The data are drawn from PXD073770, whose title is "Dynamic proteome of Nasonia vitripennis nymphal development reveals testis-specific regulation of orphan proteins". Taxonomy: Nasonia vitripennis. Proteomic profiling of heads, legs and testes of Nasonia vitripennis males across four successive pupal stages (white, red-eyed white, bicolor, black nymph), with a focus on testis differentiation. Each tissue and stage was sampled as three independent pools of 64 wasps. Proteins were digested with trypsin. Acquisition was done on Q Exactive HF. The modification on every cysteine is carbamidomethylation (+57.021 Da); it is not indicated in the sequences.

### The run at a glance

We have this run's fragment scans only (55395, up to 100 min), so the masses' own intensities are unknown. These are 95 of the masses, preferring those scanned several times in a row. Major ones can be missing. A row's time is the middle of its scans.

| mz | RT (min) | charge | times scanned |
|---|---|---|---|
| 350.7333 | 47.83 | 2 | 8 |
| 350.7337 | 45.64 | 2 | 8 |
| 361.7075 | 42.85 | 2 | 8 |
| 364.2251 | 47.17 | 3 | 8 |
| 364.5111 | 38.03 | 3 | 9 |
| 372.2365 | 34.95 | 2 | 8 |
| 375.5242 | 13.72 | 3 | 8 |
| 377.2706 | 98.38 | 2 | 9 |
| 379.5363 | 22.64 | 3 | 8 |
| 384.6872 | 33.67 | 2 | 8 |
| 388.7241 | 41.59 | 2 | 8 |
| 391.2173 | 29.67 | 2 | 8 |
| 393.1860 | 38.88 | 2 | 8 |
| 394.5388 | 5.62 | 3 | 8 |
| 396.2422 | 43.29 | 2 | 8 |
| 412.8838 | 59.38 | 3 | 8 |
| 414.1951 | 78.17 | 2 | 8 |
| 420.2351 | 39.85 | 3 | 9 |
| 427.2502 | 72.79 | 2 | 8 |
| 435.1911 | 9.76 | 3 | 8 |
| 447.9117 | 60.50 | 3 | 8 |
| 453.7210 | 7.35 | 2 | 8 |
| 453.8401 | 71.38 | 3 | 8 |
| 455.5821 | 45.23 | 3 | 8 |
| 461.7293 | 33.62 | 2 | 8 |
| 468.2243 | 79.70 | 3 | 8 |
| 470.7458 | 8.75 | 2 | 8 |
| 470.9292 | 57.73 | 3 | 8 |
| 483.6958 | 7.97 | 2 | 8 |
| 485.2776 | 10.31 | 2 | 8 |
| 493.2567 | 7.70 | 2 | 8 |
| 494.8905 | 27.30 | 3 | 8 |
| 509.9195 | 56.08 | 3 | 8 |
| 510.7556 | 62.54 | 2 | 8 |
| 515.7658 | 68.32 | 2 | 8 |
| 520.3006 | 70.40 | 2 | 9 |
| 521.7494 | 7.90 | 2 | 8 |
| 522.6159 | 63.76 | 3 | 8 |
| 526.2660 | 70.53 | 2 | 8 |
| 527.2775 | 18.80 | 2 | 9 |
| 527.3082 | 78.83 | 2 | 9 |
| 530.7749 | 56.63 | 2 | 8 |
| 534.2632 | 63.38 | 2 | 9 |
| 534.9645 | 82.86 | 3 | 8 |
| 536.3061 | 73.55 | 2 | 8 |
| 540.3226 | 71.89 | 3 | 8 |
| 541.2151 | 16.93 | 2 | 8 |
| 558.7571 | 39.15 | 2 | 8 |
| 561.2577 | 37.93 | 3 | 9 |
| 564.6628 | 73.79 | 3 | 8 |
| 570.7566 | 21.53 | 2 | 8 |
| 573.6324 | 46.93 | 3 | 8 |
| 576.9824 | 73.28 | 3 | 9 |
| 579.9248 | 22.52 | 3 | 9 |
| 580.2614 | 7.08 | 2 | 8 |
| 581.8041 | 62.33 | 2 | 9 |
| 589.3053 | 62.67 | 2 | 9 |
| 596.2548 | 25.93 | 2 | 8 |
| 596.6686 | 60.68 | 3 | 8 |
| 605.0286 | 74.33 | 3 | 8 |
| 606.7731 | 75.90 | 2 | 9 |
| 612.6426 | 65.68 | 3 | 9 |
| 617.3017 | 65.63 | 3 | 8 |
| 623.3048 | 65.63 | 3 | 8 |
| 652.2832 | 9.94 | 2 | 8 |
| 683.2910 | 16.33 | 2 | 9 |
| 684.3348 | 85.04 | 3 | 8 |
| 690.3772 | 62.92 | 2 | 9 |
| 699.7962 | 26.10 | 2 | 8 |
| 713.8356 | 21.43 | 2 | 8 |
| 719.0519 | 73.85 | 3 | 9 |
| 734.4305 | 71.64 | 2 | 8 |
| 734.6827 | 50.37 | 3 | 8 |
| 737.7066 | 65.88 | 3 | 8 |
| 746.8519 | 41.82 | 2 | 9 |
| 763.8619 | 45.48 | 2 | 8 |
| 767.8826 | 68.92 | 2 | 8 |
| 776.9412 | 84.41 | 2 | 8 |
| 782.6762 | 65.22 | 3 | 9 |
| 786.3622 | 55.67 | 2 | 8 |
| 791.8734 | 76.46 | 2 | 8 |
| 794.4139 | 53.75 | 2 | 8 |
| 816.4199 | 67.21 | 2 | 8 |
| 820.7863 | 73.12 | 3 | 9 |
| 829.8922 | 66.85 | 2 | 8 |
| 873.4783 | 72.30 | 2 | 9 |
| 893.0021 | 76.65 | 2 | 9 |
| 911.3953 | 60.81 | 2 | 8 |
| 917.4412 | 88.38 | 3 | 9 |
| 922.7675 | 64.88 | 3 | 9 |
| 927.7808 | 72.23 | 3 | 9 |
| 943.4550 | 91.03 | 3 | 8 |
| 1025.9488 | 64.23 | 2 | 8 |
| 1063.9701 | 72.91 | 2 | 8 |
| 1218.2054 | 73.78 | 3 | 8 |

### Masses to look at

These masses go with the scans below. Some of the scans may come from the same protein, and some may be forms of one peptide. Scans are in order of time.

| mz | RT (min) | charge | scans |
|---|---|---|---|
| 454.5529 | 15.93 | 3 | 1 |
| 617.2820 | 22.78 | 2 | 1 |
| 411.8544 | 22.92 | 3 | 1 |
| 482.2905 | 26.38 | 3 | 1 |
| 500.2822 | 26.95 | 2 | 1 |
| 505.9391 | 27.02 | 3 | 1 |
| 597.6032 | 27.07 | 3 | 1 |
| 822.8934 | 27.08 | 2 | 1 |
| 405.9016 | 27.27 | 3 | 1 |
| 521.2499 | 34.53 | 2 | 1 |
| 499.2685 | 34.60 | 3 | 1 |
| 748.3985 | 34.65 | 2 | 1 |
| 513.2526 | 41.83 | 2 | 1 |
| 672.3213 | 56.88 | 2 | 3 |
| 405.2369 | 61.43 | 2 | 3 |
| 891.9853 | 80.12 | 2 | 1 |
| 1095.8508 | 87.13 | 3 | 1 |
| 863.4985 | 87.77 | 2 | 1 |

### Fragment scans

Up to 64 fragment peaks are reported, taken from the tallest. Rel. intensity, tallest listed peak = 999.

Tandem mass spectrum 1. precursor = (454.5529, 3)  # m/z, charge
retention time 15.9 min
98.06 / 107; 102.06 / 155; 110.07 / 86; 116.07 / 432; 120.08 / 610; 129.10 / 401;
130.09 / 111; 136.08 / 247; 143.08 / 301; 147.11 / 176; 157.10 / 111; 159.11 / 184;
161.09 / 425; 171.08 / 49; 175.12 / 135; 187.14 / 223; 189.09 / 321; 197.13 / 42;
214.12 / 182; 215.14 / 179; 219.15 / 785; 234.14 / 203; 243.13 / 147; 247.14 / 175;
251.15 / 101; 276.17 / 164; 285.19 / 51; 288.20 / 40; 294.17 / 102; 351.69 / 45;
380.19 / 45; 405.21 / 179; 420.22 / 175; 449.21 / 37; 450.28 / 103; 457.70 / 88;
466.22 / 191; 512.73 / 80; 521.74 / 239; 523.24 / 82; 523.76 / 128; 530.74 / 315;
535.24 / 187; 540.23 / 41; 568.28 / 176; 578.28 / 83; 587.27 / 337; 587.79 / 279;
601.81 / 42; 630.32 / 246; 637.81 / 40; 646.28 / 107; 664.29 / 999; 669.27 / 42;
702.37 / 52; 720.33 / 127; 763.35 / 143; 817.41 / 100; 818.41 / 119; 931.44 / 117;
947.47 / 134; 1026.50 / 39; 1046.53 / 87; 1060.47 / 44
Peak labels:
y1	147.11
y3	450.28
y4++	294.17
y5	702.37
y5++	351.69
y7	931.44
y7++	466.22
y8++	530.74
y10++	637.81
b2	189.09
y1-H2O	129.10
y1-NH3	130.09
y8-H2O++	521.74
y9-H2O++	578.28
b2-H2O	171.08
a2	161.09
immonium E	102.06
immonium H	110.07
immonium F	120.08
Possible sequences:
#1 STLENDDHFRK	near certain, 99%

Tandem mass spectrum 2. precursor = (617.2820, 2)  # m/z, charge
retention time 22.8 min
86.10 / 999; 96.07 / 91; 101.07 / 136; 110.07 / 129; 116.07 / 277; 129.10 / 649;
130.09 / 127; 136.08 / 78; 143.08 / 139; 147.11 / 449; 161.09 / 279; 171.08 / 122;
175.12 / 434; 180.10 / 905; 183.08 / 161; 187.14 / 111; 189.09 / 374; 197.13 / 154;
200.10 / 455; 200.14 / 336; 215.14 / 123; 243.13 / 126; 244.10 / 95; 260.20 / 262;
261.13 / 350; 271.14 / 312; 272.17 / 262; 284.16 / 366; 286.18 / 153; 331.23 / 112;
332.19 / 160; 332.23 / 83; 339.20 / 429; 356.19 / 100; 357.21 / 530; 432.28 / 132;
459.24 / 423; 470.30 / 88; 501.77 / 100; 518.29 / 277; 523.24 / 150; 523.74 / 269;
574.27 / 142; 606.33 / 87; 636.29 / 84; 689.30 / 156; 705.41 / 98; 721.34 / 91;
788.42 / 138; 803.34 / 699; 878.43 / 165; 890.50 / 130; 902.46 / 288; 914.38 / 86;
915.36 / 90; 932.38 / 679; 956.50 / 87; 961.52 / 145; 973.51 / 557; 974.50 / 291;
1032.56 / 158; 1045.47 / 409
Relative to scan 1, this peptide measures about 128.09 Da lighter. Shared peaks include scan 1's b2. Shifted by that mass: that scan's y5 to 574.27 (y4 here), y7 to 803.34 (y6 here).
Peak labels:
y1	175.12
y3	459.24
y4	574.27
y5	689.30
y6	803.34
y7	932.38
y8	1045.47
y8++	523.24
b2	189.09
y7-H2O	914.38
y7-NH3	915.36
b2-H2O	171.08
b3-H2O	284.16
a2	161.09
immonium L/I	86.10
immonium H	110.07
Possible sequences:
#1 STLENDDHFR	very likely, 90%

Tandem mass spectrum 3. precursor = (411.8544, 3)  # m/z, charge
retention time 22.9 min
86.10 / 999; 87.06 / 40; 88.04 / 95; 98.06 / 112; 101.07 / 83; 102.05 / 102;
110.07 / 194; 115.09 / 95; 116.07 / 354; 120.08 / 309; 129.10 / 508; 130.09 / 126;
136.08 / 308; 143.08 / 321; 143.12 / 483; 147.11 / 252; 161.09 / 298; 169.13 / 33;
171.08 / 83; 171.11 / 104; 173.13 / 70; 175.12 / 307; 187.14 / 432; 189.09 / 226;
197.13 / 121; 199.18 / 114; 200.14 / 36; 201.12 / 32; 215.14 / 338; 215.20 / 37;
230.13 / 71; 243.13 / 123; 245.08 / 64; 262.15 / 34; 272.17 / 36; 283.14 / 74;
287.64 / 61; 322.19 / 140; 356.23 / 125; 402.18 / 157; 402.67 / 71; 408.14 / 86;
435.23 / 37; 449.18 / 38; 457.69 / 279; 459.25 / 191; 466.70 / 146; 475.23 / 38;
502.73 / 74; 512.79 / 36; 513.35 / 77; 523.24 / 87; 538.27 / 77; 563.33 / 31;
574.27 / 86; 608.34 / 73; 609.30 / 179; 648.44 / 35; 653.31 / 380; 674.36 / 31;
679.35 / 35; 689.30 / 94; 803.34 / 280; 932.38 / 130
The same neutral mass as scan 2, at another charge and at about the same time. Recurring here: scan 2's b2, y1, y3, y4, y5, y6, y7 and y8++.
Peak labels:
y1	175.12
y2	322.19
y3	459.25
y3++	230.13
y4	574.27
y4++	287.64
y5	689.30
y6	803.34
y6++	402.18
y7	932.38
y7++	466.70
y8++	523.24
b2	189.09
y7-H2O++	457.69
b2-H2O	171.08
a2	161.09
int TL-CO	187.14
int TL-H2O	197.13
int TL	215.14
int LE	243.13
immonium L/I	86.10
immonium N	87.06
immonium D	88.04
immonium E	102.05
immonium H	110.07
immonium F	120.08
Possible sequences:
#1 STLENDDHFR	near certain, 99%

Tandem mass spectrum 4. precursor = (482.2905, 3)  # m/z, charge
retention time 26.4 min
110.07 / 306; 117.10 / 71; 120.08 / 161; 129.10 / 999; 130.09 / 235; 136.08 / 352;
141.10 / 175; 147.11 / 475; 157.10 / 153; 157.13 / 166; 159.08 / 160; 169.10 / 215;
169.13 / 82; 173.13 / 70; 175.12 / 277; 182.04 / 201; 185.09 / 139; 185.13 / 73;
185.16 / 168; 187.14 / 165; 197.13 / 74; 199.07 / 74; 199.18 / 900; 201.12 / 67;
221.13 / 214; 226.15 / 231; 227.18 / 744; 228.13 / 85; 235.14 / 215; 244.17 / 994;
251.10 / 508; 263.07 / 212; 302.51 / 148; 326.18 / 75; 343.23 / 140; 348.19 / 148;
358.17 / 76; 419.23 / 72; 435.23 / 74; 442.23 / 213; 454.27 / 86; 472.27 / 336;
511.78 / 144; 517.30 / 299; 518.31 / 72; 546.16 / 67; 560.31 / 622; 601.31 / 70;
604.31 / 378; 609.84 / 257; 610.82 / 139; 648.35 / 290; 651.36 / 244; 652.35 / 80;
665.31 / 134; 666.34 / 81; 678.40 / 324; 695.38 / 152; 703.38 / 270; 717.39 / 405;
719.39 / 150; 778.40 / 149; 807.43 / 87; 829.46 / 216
Peak labels:
y1	147.11
y2	244.17
y6	678.40
y7	807.43
y9++	511.78
y10++	560.31
y11++	609.84
b2	227.18
y1-H2O	129.10
y1-NH3	130.09
y2-H2O	226.15
a2	199.18
int PTVH	435.23
int PSKE	442.23
immonium H	110.07
Possible sequences:
#1 LLVPSKEPTVHPK	near certain, 98%

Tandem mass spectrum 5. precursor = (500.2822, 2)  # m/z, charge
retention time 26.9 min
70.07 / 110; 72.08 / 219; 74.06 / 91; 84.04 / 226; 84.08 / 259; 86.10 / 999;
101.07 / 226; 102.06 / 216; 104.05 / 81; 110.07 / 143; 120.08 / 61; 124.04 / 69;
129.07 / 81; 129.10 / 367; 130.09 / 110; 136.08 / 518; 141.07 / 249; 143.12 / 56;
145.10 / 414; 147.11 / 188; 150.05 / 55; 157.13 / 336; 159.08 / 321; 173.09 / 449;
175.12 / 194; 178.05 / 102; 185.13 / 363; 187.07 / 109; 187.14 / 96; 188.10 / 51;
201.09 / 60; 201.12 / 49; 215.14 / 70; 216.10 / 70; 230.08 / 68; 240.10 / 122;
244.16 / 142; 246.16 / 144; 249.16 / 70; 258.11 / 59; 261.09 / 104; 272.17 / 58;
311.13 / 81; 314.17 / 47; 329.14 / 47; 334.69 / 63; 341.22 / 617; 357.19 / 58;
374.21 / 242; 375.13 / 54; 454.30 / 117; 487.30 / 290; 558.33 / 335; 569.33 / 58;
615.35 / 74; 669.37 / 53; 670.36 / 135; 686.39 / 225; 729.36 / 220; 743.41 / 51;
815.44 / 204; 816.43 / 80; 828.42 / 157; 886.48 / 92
Peak labels:
y1	175.12
y2	246.16
y3	374.21
y4	487.30
y5	558.33
y6	686.39
y7	815.44
y8	886.48
b2	185.13
b3	314.17
y3-NH3	357.19
y6-NH3	669.37
a2	157.13
int AEQ-H2O	311.13
int AEQ	329.14
immonium E-H2O	84.04
immonium L/I	86.10
immonium Q	101.07
immonium E	102.06
Possible sequences:
#1 LAEQALQAR	near certain, 99%
Further peaks fit a co-eluting peptide: TAVCDIPPK [z=2] - y1 147.11, b2 173.09, y2 244.16, y3 341.22, y4 454.30, y5 569.33, y6 729.36, y7 828.42

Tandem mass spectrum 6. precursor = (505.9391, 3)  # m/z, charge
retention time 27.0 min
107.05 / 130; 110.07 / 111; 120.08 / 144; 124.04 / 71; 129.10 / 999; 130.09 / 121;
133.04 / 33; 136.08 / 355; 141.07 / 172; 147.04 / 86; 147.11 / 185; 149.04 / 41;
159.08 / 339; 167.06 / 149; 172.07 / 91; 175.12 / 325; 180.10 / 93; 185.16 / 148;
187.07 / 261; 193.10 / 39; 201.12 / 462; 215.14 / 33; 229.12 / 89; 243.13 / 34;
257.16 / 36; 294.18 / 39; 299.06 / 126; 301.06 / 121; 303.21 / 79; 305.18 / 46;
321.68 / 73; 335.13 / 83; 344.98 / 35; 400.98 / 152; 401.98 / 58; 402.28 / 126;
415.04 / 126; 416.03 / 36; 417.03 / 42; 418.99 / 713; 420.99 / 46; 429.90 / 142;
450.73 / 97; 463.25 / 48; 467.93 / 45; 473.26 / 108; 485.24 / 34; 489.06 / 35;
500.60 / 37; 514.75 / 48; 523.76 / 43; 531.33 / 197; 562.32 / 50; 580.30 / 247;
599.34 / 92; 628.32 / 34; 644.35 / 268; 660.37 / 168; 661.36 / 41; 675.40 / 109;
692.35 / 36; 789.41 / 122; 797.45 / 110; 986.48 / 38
Peak labels:
y1	175.12
y2	303.21
y3	402.28
y4	531.33
y5	660.37
y6	789.41
y8++	523.76
y9++	580.30
y10++	644.35
y10+++	429.90
b2	229.12
b5	599.34
y4-H2O++	257.16
y5-H2O++	321.68
y7-NH3++	450.73
y8-H2O++	514.75
a2	201.12
Possible sequences:
#1 DLKLEQEEEVKR	near certain, 99%

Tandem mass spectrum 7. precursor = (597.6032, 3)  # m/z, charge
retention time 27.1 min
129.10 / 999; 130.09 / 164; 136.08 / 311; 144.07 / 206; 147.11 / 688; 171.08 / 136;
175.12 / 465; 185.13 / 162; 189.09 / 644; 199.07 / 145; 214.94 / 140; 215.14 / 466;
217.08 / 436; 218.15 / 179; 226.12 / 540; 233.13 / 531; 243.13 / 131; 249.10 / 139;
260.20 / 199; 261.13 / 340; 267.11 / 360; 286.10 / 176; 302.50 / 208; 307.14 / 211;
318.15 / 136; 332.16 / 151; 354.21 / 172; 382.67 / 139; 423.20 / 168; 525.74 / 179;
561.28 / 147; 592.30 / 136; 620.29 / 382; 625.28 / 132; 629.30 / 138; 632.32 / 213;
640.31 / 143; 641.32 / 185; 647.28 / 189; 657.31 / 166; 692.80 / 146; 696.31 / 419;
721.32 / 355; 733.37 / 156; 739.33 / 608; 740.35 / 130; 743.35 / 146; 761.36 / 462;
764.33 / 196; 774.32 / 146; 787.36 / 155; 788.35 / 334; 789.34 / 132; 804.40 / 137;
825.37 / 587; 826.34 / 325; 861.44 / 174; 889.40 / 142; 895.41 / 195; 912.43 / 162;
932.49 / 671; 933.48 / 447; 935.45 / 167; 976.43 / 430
Peak labels: no assignments
Possible sequences: unidentified

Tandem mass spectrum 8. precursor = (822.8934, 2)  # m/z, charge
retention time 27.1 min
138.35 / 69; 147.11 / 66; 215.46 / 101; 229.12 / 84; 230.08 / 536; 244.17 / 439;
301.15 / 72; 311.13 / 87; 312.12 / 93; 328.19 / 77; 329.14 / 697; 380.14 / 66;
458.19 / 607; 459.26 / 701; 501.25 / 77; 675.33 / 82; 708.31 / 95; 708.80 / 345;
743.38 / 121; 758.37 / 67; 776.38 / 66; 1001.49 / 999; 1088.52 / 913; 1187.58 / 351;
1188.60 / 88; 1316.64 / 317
Peak labels:
y1	147.11
y5	459.26
y7	675.33
y8	776.38
y10	1001.49
y10++	501.25
y11	1088.52
y12	1187.58
y13	1316.64
b2	230.08
b3	329.14
b4	458.19
y8-H2O	758.37
b3-H2O	311.13
b3-NH3	312.12
a3	301.15
int VE	229.12
int VEV	328.19
Possible sequences:
#1 NDVEVSPQTSEPGSAK	near certain, 99%

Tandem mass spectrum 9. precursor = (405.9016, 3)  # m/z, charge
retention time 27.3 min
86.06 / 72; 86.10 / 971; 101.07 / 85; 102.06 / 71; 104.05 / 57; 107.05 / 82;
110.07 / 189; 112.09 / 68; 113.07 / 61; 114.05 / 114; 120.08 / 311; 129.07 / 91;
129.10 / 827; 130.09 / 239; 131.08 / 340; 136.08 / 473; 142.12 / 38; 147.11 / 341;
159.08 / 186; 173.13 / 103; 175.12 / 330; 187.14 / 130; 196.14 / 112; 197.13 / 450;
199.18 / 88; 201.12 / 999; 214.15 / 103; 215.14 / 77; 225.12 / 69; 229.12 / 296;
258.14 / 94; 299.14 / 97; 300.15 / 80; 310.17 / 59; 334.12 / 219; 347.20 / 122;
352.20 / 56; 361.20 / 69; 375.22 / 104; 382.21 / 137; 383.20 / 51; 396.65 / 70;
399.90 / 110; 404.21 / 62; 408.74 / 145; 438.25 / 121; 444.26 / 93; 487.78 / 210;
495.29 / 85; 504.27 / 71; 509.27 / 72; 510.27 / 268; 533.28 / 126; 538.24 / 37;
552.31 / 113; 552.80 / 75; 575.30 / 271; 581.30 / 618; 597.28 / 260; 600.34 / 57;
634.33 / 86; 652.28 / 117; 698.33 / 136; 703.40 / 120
Peak labels:
y1	147.11
y3	375.22
y4	504.27
y5	575.30
y6	703.40
y6++	352.20
y7++	408.74
y8++	444.26
y9++	487.78
y1-H2O	129.10
y1-NH3	130.09
y2-H2O	258.14
b2-NH3	225.12
b4-H2O	382.21
b5-H2O	495.29
a1	101.07
a2	214.15
prec-H2O+++	399.90
immonium L/I	86.10
immonium E	102.06
Possible sequences:
#1 QISALKAEVEK	near certain, 99%

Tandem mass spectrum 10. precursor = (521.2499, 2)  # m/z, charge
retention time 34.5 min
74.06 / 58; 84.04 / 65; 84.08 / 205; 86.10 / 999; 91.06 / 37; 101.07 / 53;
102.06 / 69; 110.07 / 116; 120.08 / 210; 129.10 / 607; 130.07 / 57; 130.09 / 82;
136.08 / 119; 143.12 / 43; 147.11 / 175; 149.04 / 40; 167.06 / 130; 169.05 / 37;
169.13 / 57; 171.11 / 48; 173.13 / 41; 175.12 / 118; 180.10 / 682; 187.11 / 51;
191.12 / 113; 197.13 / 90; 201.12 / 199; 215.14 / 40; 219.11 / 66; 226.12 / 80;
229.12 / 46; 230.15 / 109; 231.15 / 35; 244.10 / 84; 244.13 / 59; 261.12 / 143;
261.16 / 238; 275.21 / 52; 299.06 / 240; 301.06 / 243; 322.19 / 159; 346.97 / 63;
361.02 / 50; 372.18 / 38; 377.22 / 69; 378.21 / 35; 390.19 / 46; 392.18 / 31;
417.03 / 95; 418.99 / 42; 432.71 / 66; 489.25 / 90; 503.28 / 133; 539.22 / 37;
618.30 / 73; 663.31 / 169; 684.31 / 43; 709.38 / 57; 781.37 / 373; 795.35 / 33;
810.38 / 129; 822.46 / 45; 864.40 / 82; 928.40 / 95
Peak labels:
y1	147.11
y2	261.16
y3	390.19
y4	503.28
y5	618.30
y6	781.37
y7	928.40
b2	261.12
b4	539.22
y1-H2O	129.10
y1-NH3	130.09
y2-NH3	244.13
y3-H2O	372.18
y7-CH4SO	864.40
b2-CH4SO	197.13
prec-CH4SO++	489.25
int YDL	392.18
immonium E-H2O	84.04
immonium K-NH3	84.08
immonium L/I	86.10
immonium E	102.06
immonium Y	136.08
Possible sequences:
#1 IM[Oxidation]YDLENK	near certain, 99%

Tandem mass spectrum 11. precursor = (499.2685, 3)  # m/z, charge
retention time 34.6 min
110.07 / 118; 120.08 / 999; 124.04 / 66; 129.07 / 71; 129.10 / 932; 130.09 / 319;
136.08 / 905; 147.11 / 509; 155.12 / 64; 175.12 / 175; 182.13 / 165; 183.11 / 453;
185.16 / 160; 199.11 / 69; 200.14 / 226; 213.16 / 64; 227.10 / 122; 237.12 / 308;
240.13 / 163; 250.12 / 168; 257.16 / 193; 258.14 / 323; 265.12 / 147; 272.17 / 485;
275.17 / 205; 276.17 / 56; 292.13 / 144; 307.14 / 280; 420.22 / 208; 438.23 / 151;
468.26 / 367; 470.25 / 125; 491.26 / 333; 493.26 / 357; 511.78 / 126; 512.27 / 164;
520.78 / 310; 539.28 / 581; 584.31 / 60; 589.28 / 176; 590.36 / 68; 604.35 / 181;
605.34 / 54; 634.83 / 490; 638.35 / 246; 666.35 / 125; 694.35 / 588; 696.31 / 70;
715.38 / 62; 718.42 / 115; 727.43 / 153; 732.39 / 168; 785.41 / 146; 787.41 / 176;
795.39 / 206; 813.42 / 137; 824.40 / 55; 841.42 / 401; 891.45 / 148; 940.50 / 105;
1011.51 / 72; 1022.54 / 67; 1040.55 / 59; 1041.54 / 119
Peak labels:
y1	147.11
y2	275.17
y3	438.23
y4	539.28
y5	638.35
y6	785.41
y8	1011.51
y9++	584.31
y10++	634.83
y1-H2O	129.10
y1-NH3	130.09
y2-H2O	257.16
y2-NH3	258.14
y3-H2O	420.22
b4-NH3	468.26
b6-NH3	694.35
b7-NH3	841.42
b8-NH3	940.50
b8-H2O++	470.25
b9-H2O	1040.55
b9-NH3	1041.54
b9-H2O++	520.78
a2	200.14
prec-H2O+++	493.26
int PE-CO	199.11
int PE	227.10
int TY-CO	237.12
int TY	265.12
int YQ	292.13
immonium F	120.08
immonium Y	136.08
Possible sequences:
#1 QVTRPEFVTYQK	near certain, 99%

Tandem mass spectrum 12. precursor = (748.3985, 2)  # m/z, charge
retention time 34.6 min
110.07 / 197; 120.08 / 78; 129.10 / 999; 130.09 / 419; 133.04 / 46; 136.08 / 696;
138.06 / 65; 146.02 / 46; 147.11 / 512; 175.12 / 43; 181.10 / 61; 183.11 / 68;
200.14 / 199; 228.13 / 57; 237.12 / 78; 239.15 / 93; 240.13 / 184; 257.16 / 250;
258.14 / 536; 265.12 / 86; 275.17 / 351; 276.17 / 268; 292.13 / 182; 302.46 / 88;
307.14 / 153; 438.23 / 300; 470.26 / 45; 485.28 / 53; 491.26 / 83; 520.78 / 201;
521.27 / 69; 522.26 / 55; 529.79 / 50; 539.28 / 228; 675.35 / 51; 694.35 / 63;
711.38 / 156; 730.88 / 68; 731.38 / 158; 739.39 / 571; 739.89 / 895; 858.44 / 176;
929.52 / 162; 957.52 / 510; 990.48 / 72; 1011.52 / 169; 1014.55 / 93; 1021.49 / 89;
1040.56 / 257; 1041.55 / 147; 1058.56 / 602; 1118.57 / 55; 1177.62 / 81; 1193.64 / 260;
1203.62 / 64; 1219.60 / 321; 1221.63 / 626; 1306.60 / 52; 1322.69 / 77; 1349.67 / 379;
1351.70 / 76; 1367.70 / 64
The same neutral mass as scan 11, in a different charge state and at about the same time. Recurring here: scan 11's y1, y2, y3, y4 and y8.
Peak labels:
y1	147.11
y2	275.17
y3	438.23
y4	539.28
y8	1011.52
b2	228.13
b4	485.28
b6	711.38
b7	858.44
b8	957.52
b9	1058.56
b9++	529.79
b10	1221.63
b11	1349.67
b11++	675.35
y1-H2O	129.10
y1-NH3	130.09
y2-H2O	257.16
y2-NH3	258.14
y4-H2O	521.27
y4-NH3	522.26
b6-NH3	694.35
b8-H2O++	470.26
b9-H2O	1040.56
b9-NH3	1041.55
b9-H2O++	520.78
b10-H2O	1203.62
a2	200.14
a8	929.52
a10	1193.64
prec-H2O++	739.39
prec-NH3++	739.89
int TY-CO	237.12
int TY	265.12
int YQ	292.13
immonium F	120.08
immonium Y	136.08
Possible sequences:
#1 QVTRPEFVTYQK	near certain, 99%

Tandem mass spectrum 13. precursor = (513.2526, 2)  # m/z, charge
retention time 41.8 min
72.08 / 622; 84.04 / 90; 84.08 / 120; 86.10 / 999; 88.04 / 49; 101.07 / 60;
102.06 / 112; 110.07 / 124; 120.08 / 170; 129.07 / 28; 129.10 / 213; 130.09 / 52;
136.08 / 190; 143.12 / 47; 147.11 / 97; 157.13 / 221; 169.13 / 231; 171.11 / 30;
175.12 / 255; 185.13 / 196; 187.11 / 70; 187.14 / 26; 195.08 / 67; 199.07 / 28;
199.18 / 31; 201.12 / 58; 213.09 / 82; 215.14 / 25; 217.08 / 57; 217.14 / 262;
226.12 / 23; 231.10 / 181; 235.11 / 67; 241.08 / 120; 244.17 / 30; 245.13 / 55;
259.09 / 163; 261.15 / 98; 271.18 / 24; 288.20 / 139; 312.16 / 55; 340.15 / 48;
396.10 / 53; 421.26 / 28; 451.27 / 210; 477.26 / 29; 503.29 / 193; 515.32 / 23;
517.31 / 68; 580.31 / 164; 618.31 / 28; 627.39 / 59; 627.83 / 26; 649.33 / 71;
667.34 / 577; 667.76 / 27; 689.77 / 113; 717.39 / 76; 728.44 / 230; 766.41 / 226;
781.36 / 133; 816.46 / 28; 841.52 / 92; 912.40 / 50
Compared with scan 10, the neutral mass is about 15.99 Da lighter. Shared peaks include scan 10's y1, y2, y4, y5 and y6. Shifted by that mass: scan 10's b2 to 245.13, y7 to 912.40.
Peak labels:
y1	147.11
y2	261.15
y4	503.29
y5	618.31
y6	781.36
y7	912.40
b2	245.13
y1-H2O	129.10
y1-NH3	130.09
a2	217.14
immonium E-H2O	84.04
immonium K-NH3	84.08
immonium L/I	86.10
immonium D	88.04
immonium E	102.06
immonium Y	136.08
Possible sequences:
#1 IMYDLENK	very likely, 95%
Further peaks fit a co-eluting peptide: EEVSEYLR [z=2] - y1 175.12, b2 259.09, y2 288.20, y3 451.27, y4 580.31, y5 667.34, y6 766.41

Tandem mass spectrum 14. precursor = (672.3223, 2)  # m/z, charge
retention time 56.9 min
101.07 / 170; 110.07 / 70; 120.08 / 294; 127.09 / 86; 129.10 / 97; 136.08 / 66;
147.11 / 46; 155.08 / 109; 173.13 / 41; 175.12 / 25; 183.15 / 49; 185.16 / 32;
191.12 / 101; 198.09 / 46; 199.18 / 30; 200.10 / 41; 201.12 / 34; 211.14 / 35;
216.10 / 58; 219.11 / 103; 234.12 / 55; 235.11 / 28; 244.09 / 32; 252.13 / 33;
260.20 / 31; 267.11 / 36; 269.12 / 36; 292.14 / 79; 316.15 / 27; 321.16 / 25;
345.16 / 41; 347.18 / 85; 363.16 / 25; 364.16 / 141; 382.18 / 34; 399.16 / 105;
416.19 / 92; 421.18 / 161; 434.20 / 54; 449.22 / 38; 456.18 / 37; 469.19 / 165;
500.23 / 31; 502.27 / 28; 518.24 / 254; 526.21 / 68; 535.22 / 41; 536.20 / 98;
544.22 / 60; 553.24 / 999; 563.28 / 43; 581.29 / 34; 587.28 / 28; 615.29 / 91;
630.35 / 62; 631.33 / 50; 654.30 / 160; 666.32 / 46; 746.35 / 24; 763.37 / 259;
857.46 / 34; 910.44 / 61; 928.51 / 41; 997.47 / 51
Peak labels:
y3	399.16
y4	456.18
y5	553.24
y6	666.32
y7	763.37
y8	910.44
y9	997.47
b2	219.11
b3	347.18
b4	434.20
y2-H2O	244.09
y5-NH3	536.20
y7-NH3	746.35
b4-H2O	416.19
a2	191.12
int PG-CO	127.09
int PG	155.08
int PI-CO	183.15
int QS-H2O	198.09
int AQ	200.10
int PI	211.14
int QS	216.10
int SF	235.11
int HE	267.11
int PGH	292.14
int QSF-H2O	345.16
int QSF	363.16
int PGHE	421.18
immonium Q	101.07
immonium H	110.07
immonium F	120.08
Possible sequences:
#1 FAQSFPIPGHEN	near certain, 99%

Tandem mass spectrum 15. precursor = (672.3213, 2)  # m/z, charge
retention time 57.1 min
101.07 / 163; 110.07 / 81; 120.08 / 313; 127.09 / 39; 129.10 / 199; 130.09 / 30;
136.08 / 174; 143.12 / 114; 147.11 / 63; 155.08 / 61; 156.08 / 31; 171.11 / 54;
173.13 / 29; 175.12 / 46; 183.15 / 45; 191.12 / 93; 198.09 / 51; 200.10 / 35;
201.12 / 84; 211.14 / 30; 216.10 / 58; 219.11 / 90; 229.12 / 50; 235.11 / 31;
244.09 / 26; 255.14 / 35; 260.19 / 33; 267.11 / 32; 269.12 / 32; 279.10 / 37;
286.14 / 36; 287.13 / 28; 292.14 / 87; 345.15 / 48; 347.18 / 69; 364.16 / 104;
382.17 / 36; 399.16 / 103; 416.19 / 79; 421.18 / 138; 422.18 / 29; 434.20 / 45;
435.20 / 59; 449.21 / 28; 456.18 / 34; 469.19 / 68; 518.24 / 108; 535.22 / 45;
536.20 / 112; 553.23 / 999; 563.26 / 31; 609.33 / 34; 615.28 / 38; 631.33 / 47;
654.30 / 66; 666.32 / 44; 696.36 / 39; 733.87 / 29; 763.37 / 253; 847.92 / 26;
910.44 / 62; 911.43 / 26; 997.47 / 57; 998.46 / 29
Same precursor as scan 14 and at about the same time. The peaks in common include scan 14's b4, y3, y4, y5, y6, y7, y8 and y9.
Peak labels:
y3	399.16
y4	456.18
y5	553.23
y6	666.32
y7	763.37
y8	910.44
y9	997.47
y10++	563.26
b2	219.11
b3	347.18
b4	434.20
y2-H2O	244.09
y5-H2O	535.22
y5-NH3	536.20
b4-H2O	416.19
a2	191.12
int PG-CO	127.09
int PG	155.08
int PI-CO	183.15
int QS-H2O	198.09
int AQ	200.10
int PI	211.14
int QS	216.10
int SF	235.11
int HE	267.11
int AQS-H2O	269.12
int AQS	287.13
int PGH	292.14
int PGHE	421.18
immonium Q	101.07
immonium H	110.07
immonium F	120.08
Possible sequences:
#1 FAQSFPIPGHEN	near certain, 99%

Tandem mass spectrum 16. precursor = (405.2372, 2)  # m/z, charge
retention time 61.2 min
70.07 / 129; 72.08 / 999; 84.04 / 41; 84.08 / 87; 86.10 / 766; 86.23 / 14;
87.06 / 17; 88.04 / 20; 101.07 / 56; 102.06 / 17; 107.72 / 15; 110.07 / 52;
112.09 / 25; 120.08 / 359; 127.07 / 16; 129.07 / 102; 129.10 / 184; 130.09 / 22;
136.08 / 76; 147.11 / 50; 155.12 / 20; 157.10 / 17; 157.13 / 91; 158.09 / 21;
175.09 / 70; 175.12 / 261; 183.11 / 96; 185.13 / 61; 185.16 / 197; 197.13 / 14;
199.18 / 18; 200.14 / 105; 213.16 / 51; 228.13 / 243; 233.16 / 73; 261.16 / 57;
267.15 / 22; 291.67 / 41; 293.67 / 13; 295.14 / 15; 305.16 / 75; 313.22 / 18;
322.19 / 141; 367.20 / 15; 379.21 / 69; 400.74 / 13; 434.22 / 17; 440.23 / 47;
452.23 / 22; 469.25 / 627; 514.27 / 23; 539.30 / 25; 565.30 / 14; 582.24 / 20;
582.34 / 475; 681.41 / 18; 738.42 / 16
Peak labels:
y1	175.12
y2	322.19
y3	469.25
y4	582.34
y4++	291.67
y5	681.41
y6	738.42
b2	129.07
b3	228.13
y1-NH3	158.09
y2-NH3	305.16
y3-NH3	452.23
a2	101.07
a3	200.14
int GV-CO	129.10
int GV	157.10
int VI-CO	185.16
int VI	213.16
int IF-CO	233.16
int IF	261.16
int FF-CO	267.15
int FF	295.14
immonium V	72.08
immonium L/I	86.10
immonium R-NH3	112.09
immonium F	120.08
Possible sequences:
#1 AGVIFFR	near certain, 99%

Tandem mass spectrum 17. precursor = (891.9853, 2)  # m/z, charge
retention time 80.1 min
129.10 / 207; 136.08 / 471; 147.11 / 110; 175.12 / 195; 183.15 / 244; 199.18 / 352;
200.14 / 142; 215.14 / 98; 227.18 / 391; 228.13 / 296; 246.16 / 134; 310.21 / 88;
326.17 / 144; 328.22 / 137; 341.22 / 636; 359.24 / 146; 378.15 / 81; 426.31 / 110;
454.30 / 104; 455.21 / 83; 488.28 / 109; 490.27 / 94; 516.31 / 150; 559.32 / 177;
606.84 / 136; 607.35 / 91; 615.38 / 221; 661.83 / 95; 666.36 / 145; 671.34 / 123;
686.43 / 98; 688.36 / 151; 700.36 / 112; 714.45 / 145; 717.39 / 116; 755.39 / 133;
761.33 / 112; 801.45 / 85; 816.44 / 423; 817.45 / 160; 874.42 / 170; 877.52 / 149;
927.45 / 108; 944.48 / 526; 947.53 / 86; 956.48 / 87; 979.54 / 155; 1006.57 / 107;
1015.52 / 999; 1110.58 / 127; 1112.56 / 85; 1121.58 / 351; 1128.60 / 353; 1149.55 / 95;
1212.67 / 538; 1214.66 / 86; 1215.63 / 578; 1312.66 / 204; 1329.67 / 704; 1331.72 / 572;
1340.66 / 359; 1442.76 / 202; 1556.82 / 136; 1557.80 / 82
Peak labels:
y1	175.12
y2	246.16
y3	359.24
y4	488.28
y5	559.32
y6	688.36
y8	944.48
y9	1015.52
y10	1128.60
y11	1215.63
y12	1329.67
y13	1442.76
b2	227.18
b3	341.22
b4	454.30
y8-NH3	927.45
y10-H2O	1110.58
y12-NH3	1312.66
a2	199.18
a4	426.31
int LN-CO	200.14
int LN	228.13
Possible sequences:
#1 LLNLNSLAQQEAELAR	near certain, 99%
Further peaks fit a co-eluting peptide: KRGFEVVYMTEPIDEYVVQQLK [z=3] - y1 147.11, y4 516.31, y5 615.38, y6 714.45, y7 877.52, b8 979.54, y9 1121.58, y11 1331.72, b11 1340.66

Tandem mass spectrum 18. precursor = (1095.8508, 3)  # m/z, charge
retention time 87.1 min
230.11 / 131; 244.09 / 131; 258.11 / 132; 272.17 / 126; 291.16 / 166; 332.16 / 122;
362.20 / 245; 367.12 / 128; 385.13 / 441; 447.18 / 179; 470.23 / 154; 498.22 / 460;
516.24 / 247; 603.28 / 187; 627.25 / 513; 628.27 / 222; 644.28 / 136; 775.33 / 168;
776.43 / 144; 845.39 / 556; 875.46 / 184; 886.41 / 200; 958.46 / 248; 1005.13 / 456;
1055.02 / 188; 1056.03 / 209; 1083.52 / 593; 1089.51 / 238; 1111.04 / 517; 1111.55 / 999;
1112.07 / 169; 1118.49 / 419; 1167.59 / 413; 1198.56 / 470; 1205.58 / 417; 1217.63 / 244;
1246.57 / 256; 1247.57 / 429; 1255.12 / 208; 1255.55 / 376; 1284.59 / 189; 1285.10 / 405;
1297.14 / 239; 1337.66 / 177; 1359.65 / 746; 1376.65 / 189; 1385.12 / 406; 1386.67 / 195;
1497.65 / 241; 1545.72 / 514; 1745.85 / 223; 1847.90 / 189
Peak labels:
y7	845.39
y8	958.46
y9	1118.49
y10	1246.57
y11	1359.65
y13	1545.72
y15	1745.85
y18++	1055.02
y21++	1198.56
y22++	1255.12
y24++	1385.12
b2	258.11
b6	644.28
b7	775.33
y24-NH3++	1376.65
b4-NH3	385.13
b5-NH3	498.22
b6-NH3	627.25
a2	230.11
prec-NH3+++	1089.51
y10 iso1	1247.57
Possible sequences:
#1 QESGLEMIASEN[Deamidated]FTSLSVLQCLSSCLHNK via the M+2 peak	very likely, 90%

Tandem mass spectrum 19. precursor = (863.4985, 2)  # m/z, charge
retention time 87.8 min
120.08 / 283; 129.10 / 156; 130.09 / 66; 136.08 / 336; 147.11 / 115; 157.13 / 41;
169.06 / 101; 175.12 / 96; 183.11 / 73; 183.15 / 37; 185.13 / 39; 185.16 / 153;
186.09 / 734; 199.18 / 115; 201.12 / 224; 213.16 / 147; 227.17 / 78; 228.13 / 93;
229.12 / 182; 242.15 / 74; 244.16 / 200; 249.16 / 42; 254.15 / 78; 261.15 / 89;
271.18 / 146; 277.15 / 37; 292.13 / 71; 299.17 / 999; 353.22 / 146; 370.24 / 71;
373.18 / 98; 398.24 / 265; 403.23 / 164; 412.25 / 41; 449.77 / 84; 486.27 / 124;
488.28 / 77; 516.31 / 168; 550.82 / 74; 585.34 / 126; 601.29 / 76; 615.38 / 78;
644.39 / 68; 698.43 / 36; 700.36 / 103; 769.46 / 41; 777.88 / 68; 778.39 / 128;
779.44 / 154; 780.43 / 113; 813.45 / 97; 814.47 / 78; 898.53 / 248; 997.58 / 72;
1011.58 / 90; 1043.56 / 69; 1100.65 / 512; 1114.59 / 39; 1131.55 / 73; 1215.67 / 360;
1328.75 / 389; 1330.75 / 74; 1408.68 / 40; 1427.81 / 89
Peak labels:
y1	147.11
y2	261.15
y4	403.23
y5	516.31
y6	615.38
y10	1100.65
y10++	550.82
y11	1215.67
y12	1328.75
y13	1427.81
b2	186.09
b3	299.17
b4	398.24
y1-H2O	129.10
y1-NH3	130.09
b2-NH3	169.06
a3	271.18
a4	370.24
int IA-CO	157.13
int IA	185.13
int LV-CO	185.16
int LD-CO	201.12
int LV	213.16
int NL	228.13
int LD	229.12
int QL	242.15
int PFQ	373.18
int PFQL	486.27
int FQLV	488.28
int PFQLV	585.34
int PFQLVI	698.43
immonium F	120.08
Possible sequences:
#1 ANLVLDPFQLVIAANK	near certain, 99%

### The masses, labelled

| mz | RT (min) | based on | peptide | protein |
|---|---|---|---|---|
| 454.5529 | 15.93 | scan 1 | STLENDDHFRK | Serine hydroxymethyltransferase (A0A7M6UVA2) |
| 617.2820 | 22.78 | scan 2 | STLENDDHFR | Serine hydroxymethyltransferase (A0A7M6UVA2) |
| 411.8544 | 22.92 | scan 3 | STLENDDHFR | Serine hydroxymethyltransferase (A0A7M6UVA2) |
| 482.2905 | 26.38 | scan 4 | LLVPSKEPTVHPK | Cilia- and flagella-associated protein 45 (A0A7M7HGM2) |
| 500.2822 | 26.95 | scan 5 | LAEQALQAR | Cilia- and flagella-associated protein 45 (A0A7M7HGM2) |
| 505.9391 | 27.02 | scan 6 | DLKLEQEEEVKR | Cilia- and flagella-associated protein 45 (A0A7M7HGM2) |
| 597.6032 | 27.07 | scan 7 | no label | - |
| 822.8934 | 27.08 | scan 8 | NDVEVSPQTSEPGSAK | SUMO-activating enzyme subunit (A0A7M7PYL7) |
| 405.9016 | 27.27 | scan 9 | QISALKAEVEK | Serine hydroxymethyltransferase (A0A7M6UVA2) |
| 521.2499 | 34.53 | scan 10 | IM[Oxidation]YDLENK | Serine hydroxymethyltransferase (A0A7M6UVA2) |
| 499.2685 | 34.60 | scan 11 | QVTRPEFVTYQK | Serine hydroxymethyltransferase (A0A7M6UVA2) |
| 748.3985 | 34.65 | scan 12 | QVTRPEFVTYQK | Serine hydroxymethyltransferase (A0A7M6UVA2) |
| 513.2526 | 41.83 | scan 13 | IMYDLENK | Serine hydroxymethyltransferase (A0A7M6UVA2) |
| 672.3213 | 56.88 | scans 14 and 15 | FAQSFPIPGHEN | Serine hydroxymethyltransferase (A0A7M6UVA2) |
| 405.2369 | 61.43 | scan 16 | AGVIFFR | Serine hydroxymethyltransferase (A0A7M6UVA2) |
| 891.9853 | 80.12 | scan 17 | LLNLNSLAQQEAELAR | Cilia- and flagella-associated protein 45 (A0A7M7HGM2) |
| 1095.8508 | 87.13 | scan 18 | QESGLEMIASEN[Deamidated]FTSLSVLQCLSSCLHNK via the M+2 peak | Serine hydroxymethyltransferase (A0A7M6UVA2) |
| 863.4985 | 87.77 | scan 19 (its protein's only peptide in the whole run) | ANLVLDPFQLVIAANK | Uncharacterized protein (A0A7M7GB60) (rests on one peptide) |

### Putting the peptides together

- Scans 1, 2, 3, 9, 10, 11, 12, 13, 14, 15, 16 and 18: 8 peptides of Serine hydroxymethyltransferase (A0A7M6UVA2). These scans cover residues 53-81, 273-279, 292-299, 326-337 and 456-489 of its 490 residues.
- Scans 4, 5, 6 and 17: 4 peptides of Cilia- and flagella-associated protein 45 (100119909, A0A7M7HGM2). These scans cover residues 65-77, 159-170, 262-277 and 349-357 of its 523 residues.